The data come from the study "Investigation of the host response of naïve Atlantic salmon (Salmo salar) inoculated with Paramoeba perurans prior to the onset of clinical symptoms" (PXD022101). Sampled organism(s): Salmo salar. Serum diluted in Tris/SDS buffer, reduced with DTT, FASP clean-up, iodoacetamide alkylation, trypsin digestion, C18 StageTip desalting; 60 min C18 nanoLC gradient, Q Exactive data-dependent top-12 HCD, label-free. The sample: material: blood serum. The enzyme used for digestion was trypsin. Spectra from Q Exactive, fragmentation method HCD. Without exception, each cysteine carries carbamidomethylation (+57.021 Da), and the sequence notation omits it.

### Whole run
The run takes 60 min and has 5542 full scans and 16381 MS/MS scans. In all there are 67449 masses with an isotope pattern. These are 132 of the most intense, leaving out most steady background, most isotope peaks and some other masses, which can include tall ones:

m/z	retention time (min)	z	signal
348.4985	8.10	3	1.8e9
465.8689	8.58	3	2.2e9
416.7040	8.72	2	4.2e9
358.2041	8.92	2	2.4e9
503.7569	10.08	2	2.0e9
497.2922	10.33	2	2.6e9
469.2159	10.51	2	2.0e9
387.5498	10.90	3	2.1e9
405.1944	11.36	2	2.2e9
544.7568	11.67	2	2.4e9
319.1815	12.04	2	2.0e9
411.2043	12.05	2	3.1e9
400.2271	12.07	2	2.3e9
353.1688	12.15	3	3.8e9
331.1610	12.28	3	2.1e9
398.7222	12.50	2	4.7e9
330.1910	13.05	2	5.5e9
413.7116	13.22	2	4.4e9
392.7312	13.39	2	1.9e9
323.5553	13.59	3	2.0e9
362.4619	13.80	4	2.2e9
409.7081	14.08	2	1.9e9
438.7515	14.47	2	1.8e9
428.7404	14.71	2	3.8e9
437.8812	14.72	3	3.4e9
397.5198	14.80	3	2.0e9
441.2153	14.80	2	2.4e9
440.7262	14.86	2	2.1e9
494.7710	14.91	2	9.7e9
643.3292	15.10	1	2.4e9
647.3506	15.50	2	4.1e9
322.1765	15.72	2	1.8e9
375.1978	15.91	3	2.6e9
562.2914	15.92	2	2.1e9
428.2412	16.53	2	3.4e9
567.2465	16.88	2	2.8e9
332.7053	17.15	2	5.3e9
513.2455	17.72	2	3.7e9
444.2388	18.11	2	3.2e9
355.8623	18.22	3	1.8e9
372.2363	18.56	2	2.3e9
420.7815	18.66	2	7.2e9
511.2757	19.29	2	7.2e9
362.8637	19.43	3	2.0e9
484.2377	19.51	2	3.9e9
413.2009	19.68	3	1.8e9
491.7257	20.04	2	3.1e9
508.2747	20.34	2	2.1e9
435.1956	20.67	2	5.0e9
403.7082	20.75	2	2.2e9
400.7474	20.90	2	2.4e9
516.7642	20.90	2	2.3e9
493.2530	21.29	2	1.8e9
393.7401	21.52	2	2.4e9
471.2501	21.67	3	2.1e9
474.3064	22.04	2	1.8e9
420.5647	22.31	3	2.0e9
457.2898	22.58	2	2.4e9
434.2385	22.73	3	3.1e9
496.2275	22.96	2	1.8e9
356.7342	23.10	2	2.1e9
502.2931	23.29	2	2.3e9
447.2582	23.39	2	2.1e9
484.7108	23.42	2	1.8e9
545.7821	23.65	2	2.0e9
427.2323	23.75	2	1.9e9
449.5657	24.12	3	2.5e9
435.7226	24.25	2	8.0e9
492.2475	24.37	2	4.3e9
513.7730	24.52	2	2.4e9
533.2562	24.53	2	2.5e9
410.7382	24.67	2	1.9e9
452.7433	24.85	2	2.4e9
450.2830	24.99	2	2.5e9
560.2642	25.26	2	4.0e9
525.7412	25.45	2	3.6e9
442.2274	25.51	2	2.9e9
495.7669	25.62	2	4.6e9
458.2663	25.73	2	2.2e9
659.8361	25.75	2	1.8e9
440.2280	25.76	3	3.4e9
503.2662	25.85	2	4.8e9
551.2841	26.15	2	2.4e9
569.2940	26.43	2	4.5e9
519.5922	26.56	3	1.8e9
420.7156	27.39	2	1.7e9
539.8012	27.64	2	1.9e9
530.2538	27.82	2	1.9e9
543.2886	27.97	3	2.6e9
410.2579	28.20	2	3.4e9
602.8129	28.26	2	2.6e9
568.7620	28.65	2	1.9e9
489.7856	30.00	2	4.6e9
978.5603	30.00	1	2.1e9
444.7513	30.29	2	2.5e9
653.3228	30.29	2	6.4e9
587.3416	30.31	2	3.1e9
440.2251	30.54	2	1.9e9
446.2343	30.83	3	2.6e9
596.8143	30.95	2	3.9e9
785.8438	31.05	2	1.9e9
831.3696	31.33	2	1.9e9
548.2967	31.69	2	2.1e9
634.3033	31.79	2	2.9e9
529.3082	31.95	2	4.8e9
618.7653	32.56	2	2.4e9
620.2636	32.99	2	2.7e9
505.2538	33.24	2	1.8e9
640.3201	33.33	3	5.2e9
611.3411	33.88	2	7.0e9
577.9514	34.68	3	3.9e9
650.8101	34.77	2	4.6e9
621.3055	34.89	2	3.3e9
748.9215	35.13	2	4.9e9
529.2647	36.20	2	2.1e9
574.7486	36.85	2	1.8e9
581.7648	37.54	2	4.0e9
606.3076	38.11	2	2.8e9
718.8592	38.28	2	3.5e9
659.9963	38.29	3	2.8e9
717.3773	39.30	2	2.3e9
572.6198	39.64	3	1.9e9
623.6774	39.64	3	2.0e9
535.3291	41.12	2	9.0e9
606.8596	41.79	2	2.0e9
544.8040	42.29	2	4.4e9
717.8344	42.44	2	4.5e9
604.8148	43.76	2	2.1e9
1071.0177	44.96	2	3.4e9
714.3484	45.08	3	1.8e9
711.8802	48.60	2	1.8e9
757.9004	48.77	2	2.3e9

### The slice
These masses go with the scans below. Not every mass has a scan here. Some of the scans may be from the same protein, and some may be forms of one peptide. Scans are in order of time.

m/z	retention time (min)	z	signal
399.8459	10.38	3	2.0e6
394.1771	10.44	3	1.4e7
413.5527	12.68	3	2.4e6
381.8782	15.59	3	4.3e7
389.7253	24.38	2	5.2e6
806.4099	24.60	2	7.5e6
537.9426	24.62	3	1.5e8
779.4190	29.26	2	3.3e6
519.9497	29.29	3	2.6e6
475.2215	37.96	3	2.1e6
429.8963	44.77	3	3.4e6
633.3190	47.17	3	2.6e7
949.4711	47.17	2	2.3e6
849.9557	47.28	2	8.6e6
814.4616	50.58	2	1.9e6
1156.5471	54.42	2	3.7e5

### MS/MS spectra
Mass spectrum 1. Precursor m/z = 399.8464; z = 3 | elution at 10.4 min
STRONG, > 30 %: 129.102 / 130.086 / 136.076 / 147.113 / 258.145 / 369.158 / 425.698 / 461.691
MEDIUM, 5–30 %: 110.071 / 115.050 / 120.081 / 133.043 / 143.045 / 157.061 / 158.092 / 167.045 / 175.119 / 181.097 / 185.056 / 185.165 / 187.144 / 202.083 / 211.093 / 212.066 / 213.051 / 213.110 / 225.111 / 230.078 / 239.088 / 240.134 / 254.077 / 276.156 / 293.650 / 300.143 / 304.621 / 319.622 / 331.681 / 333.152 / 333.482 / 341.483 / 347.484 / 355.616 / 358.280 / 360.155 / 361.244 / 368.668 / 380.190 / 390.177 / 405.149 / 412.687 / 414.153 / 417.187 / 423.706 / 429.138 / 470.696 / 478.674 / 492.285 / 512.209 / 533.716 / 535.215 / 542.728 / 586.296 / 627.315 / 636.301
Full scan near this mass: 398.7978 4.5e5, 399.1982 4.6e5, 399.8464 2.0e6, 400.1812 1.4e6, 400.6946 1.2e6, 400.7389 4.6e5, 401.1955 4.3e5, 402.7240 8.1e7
Interpreted peaks:
  147.113 y1
  276.156 y2
  429.138 y3
  542.728 y9^2
  461.691 b8^2
  129.102 y1-H2O
  130.086 y1-NH3
  258.145 y2-H2O
  533.716 y9-H2O^2
  185.165 a2
  110.071 H immonium
  136.076 Y immonium
Matches: {"IVAHYQGDEK + a potassium ion in place of a proton (+37.956 Da) (site open)": "unlikely, 25%"}

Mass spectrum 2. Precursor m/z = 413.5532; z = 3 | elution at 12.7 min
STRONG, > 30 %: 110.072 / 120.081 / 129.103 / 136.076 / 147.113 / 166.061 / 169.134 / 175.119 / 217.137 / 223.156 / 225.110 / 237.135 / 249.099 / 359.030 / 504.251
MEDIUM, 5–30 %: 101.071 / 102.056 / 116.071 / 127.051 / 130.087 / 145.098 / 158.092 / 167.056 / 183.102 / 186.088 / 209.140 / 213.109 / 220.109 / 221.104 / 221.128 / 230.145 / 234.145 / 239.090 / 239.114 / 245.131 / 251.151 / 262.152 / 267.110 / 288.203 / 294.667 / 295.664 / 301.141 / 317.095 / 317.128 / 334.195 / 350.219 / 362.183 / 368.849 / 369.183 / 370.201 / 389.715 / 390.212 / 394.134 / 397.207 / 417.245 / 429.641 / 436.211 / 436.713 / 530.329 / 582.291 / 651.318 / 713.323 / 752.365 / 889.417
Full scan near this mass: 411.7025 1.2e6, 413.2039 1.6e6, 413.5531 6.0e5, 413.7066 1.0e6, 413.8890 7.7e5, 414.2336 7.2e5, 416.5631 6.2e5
Interpreted peaks:
  175.119 y1
  262.152 y2
  390.212 y3
  504.251 y4
  651.318 y5
  752.365 y6
  889.417 y7
  237.135 b2
  350.219 b3
  294.667 b5^2
  158.092 y1-NH3
  436.211 y7-H2O^2
  209.140 a2
  101.071 Q immonium
  110.072 H immonium
  120.081 F immonium
Matches: {"VHIHTFNQSR": "probable, 90%"}

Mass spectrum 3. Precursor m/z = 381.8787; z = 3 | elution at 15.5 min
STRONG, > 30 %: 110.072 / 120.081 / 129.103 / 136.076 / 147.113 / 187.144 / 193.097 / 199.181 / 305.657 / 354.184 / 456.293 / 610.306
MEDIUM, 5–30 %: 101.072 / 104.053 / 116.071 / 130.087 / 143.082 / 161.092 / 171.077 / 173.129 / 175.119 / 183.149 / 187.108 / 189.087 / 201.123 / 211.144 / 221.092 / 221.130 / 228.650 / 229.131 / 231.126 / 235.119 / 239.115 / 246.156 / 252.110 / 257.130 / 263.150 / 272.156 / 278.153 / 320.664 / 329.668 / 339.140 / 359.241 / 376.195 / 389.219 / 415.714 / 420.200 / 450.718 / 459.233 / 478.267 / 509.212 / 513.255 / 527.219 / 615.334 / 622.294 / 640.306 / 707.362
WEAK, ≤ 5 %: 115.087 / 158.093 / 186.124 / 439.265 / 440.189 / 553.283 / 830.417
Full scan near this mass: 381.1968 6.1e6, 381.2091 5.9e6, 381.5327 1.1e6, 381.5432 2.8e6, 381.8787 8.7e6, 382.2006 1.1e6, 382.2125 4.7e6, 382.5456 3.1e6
Interpreted peaks:
  147.113 y1
  278.153 y2
  478.267 y4
  615.334 y5
  830.417 y7
  415.714 y7^2
  459.233 y8^2
  129.103 y1-H2O
  130.087 y1-NH3
  231.126 y4-NH3^2
  450.718 y8-NH3^2
  199.181 a2
  339.140 NHS internal
  440.189 STNH internal
  104.053 M immonium
  110.072 H immonium
Matches: {"IISTNHSIMK": "confident, 99%"}
Likely co-fragmented peptide: GYTLPPHNSR, 3+, precursor 381.20. Ions: y1 175.119, b2 221.092, y3 376.195, y4 513.255, y5 610.306, y6 707.362

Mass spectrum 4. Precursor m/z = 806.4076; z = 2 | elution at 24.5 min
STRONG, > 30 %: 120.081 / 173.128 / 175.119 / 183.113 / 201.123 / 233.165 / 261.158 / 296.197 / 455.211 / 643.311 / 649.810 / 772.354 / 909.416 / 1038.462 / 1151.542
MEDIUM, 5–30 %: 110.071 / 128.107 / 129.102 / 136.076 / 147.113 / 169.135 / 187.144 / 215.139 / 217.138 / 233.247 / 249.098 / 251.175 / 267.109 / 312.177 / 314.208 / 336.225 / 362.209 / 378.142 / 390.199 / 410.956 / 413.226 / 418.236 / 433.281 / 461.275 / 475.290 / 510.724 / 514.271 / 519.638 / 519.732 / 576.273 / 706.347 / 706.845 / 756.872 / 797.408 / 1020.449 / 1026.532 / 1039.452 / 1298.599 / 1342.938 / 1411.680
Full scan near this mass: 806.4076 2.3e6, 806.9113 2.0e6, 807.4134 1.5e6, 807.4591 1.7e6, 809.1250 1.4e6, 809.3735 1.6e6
Interpreted peaks:
  175.119 y1
  312.177 y2
  413.226 y3
  514.271 y4
  643.311 y5
  772.354 y6
  909.416 y7
  455.211 y7^2
  1038.462 y8
  519.732 y8^2
  1151.542 y9
  576.273 y9^2
  1298.599 y10
  649.810 y10^2
  1411.680 y11
  706.347 y11^2
  756.872 y12^2
  201.123 b2
  314.208 b3
  461.275 b4
  1020.449 y8-H2O
  510.724 y8-H2O^2
  183.113 b2-H2O
  296.197 b3-H2O
  173.128 a2
  433.281 a4
  797.408 parent-H2O^2
  187.144 TL-CO internal
  215.139 TL internal
  233.165 LF-CO internal
  249.098 EH-H2O internal
  261.158 LF internal
  267.109 EH internal
  362.209 TLF internal
  390.199 FLE internal
  475.290 TLFL internal
  110.071 H immonium
  120.081 F immonium
  706.845 y11^2+i
Matches: {"VTLFLEHEETTHR": "confident, 99%"}

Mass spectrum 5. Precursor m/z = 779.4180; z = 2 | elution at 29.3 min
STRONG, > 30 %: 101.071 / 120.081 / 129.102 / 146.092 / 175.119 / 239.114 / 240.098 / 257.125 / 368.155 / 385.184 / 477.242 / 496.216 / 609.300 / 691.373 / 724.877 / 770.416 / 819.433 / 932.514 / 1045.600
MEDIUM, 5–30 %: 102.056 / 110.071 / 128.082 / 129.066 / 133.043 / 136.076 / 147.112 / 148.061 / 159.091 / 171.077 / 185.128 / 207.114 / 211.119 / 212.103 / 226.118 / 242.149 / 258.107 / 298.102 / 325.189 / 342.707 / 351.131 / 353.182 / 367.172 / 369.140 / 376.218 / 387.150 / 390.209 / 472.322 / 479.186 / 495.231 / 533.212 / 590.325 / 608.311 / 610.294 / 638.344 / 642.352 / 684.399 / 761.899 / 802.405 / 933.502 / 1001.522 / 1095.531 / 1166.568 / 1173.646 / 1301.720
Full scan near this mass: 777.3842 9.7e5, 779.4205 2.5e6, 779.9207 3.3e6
Interpreted peaks:
  175.119 y1
  390.209 y3
  477.242 y4
  590.325 y5
  691.373 y6
  819.433 y7
  932.514 y8
  1045.600 y9
  1301.720 y11
  257.125 b2
  385.184 b3
  802.405 y7-NH3
  642.352 y11-H2O^2
  239.114 b2-H2O
  240.098 b2-NH3
  367.172 b3-H2O
  368.155 b3-NH3
  495.231 b4-H2O
  496.216 b4-NH3
  608.311 b5-H2O
  609.300 b5-NH3
  101.071 a1
  770.416 parent-H2O^2
  242.149 QL internal
Matches: {"QQQQLIQTLSSQR": "confident, 99%"}

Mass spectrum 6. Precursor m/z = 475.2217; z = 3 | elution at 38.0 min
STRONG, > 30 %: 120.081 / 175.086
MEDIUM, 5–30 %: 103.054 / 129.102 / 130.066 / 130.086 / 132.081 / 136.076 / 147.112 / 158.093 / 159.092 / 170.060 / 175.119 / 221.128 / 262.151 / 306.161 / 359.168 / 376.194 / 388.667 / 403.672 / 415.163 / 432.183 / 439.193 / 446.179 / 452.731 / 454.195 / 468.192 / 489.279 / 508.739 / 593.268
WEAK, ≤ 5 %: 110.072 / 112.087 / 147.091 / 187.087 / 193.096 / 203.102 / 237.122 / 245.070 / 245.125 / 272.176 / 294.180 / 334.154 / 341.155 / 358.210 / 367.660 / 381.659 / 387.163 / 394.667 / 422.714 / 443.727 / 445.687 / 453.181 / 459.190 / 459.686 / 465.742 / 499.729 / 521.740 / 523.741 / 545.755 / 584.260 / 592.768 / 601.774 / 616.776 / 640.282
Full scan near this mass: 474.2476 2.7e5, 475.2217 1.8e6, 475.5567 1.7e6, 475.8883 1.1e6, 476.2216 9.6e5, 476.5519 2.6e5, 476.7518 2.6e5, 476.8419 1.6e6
Interpreted peaks: nothing assigned
Matches: no reliable match

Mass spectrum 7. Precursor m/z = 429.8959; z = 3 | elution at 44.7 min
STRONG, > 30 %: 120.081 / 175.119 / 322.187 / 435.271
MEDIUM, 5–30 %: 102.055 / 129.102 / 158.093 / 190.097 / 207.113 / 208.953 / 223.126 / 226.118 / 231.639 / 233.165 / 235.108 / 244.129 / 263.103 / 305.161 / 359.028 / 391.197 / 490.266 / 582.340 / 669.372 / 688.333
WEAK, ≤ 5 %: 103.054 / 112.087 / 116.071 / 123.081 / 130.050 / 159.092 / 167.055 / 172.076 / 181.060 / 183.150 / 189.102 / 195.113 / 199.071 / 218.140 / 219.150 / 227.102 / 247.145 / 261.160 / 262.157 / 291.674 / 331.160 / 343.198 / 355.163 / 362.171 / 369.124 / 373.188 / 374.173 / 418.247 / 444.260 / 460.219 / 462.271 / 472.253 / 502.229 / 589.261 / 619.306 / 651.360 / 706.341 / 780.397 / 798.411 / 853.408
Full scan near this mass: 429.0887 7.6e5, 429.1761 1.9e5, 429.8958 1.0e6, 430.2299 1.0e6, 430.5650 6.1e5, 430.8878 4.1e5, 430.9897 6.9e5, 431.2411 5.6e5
Interpreted peaks:
  175.119 y1
  322.187 y2
  435.271 y3
  218.140 y3^2
  582.340 y4
  291.674 y4^2
  669.372 y5
  798.411 y6
  244.129 b2
  391.197 b3
  490.266 b4
  619.306 b5
  706.341 b6
  853.408 b7
  158.093 y1-NH3
  305.161 y2-NH3
  418.247 y3-NH3
  651.360 y5-H2O
  780.397 y6-H2O
  226.118 b2-H2O
  227.102 b2-NH3
  373.188 b3-H2O
  374.173 b3-NH3
  472.253 b4-H2O
  688.333 b6-H2O
  462.271 a4
  207.113 SF-CO internal
  219.150 FV-CO internal
  233.165 FI-CO internal
  235.108 SF internal
  247.145 FV internal
  261.160 FI internal
  263.103 DF internal
  362.171 DFV internal
  102.055 E immonium
  112.087 R-NH3 immonium
  120.081 F immonium
Matches: {"KDFVESFIFR": "confident, 99%"}

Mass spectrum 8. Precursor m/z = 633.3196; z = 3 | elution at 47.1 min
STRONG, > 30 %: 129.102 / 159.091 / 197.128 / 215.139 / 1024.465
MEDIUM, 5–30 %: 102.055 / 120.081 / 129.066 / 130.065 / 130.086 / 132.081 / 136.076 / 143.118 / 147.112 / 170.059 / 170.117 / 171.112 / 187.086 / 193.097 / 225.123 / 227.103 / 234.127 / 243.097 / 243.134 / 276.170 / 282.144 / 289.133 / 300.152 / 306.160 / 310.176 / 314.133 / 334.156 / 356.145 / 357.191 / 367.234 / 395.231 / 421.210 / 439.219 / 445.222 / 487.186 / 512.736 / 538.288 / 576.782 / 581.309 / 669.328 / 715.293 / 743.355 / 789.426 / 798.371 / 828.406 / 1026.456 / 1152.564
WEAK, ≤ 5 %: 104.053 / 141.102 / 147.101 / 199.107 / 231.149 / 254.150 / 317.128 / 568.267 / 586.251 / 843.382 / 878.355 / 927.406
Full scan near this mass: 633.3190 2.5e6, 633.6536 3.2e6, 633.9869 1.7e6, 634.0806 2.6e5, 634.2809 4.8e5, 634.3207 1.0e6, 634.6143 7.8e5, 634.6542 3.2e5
Interpreted peaks:
  147.112 y1
  310.176 y2
  439.219 y3
  538.288 y4
  669.328 y5
  798.371 y6
  927.406 y7
  1024.465 y8
  512.736 y8^2
  1152.564 y9
  576.782 y9^2
  743.355 y11^2
  828.406 y13^2
  243.134 b2
  300.152 b3
  129.102 y1-H2O
  130.086 y1-NH3
  421.210 y3-H2O
  568.267 y9-NH3^2
  225.123 b2-H2O
  282.144 b3-H2O
  395.231 b4-H2O
  581.309 b5-H2O
  102.055 a1
  215.139 a2
  143.118 IG-CO internal
  171.112 IG internal
  199.107 PE-CO internal
  227.103 PE internal
  276.170 FK internal
  306.160 WF-CO internal
  334.156 WF internal
  356.145 PEE internal
  357.191 GLW internal
  487.186 PEEM internal
  586.251 PEEMV internal
  715.293 PEEMVE internal
  104.053 M immonium
  120.081 F immonium
  136.076 Y immonium
  159.091 W immonium
Matches: {"EIGLWFKPEEMVEYK": "confident, 99%"}

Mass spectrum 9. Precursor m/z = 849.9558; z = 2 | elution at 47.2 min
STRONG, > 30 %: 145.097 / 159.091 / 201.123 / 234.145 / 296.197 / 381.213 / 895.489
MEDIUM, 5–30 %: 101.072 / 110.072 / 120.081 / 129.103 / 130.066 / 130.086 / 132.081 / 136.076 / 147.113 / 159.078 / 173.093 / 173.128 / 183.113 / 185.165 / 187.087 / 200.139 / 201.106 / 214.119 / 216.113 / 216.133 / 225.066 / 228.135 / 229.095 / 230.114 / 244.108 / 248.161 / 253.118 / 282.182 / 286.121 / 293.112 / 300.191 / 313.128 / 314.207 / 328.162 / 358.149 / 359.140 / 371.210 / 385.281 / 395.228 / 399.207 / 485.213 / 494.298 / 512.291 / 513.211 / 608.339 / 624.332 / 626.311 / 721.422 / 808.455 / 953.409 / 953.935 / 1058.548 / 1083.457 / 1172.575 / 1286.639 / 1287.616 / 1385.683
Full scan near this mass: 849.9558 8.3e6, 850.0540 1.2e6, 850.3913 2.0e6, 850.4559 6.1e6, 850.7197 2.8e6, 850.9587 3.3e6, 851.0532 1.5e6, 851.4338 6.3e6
Interpreted peaks:
  147.113 y1
  234.145 y2
  381.213 y3
  494.298 y4
  608.339 y5
  721.422 y6
  808.455 y7
  895.489 y8
  1058.548 y9
  1286.639 y11
  201.123 b2
  314.207 b3
  129.103 y1-H2O
  130.086 y1-NH3
  216.133 y2-H2O
  183.113 b2-H2O
  296.197 b3-H2O
  624.332 b6-NH3
  173.128 a2
  200.139 LN-CO internal
  214.119 VN internal
  228.135 LN internal
  229.095 NN internal
  282.182 SLV-H2O internal
  300.191 SLV internal
  328.162 VNN internal
  120.081 F immonium
  136.076 Y immonium
Matches: {"LSLVNNYSSLNIFSK": "confident, 99%"}

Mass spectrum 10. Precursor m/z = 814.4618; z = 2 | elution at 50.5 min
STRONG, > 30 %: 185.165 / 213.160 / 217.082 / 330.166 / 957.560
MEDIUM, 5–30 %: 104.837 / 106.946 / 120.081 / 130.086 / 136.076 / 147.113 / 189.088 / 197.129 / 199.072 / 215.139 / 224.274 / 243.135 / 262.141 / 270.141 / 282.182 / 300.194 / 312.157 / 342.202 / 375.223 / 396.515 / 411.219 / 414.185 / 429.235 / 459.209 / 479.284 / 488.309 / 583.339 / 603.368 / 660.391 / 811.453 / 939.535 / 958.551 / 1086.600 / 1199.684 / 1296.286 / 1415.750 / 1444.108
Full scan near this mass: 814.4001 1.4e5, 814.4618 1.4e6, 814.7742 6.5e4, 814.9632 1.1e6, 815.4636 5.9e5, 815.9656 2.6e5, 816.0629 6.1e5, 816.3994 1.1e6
Interpreted peaks:
  147.113 y1
  262.141 y2
  375.223 y3
  488.309 y4
  660.391 y6
  957.560 y9
  479.284 y9^2
  1086.600 y10
  1199.684 y11
  1415.750 y13
  213.160 b2
  300.194 b3
  429.235 b4
  130.086 y1-NH3
  939.535 y9-H2O
  282.182 b3-H2O
  411.219 b4-H2O
  185.165 a2
  189.088 SE-CO internal
  197.129 LT-H2O internal
  199.072 SE-H2O internal
  215.139 LT internal
  217.082 SE internal
  243.135 EL internal
  312.157 ISE-H2O internal
  330.166 ISE internal
  342.202 LLD internal
  459.209 SELE internal
Matches: {"VISELEPSLTALLDK": "confident, 99%"}

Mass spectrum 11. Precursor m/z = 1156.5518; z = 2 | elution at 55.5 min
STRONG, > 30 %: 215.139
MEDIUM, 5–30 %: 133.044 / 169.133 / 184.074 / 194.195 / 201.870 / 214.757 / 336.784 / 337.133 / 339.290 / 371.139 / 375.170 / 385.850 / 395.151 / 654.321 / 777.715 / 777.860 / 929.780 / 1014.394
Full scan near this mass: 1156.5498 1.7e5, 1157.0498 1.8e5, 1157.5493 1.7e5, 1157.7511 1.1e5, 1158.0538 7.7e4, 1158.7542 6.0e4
Interpreted peaks: nothing assigned
Matches: no peptide assigned

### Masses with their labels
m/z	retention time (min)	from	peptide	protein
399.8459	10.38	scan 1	IVAHYQGDEK, carrying a potassium ion in place of a proton (+37.956 Da) at an undetermined site (only a guess)	Complement C4 (A0ABM3EVL7), if the peptide is right
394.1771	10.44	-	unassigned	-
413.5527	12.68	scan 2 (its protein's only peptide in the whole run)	VHIHTFNQSR	UTP--glucose-1-phosphate uridylyltransferase (A0ABM3DSN1) (rests on one peptide)
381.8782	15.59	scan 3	IISTNHSIMK	Albumin 2-like (A0A1S3M7K5)
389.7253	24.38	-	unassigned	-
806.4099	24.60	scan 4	VTLFLEHEETTHR	Complement C4 (A0ABM3EVL7)
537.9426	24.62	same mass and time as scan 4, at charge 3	VTLFLEHEETTHR	Complement C4 (A0ABM3EVL7)
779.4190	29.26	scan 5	QQQQLIQTLSSQR	fgl1
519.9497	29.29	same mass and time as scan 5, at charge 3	QQQQLIQTLSSQR	fgl1
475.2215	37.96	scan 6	unassigned	-
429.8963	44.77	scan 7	KDFVESFIFR	Albumin 2-like (A0A1S3M7K5)
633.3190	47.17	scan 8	EIGLWFKPEEMVEYK	nme1
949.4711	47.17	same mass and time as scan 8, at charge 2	EIGLWFKPEEMVEYK	nme1
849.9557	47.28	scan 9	LSLVNNYSSLNIFSK	Apolipoprotein M (A0A1S3M8M8)
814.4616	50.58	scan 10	VISELEPSLTALLDK	Cholesteryl ester transfer protein (A0A1S3KM58)
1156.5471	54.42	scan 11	unassigned	-

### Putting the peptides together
- Scans 3 and 7: 2 peptides of Albumin 2-like (LOC106570911, A0A1S3M7K5). These scans cover residues 148-157 and 569-578 of its 608 residues.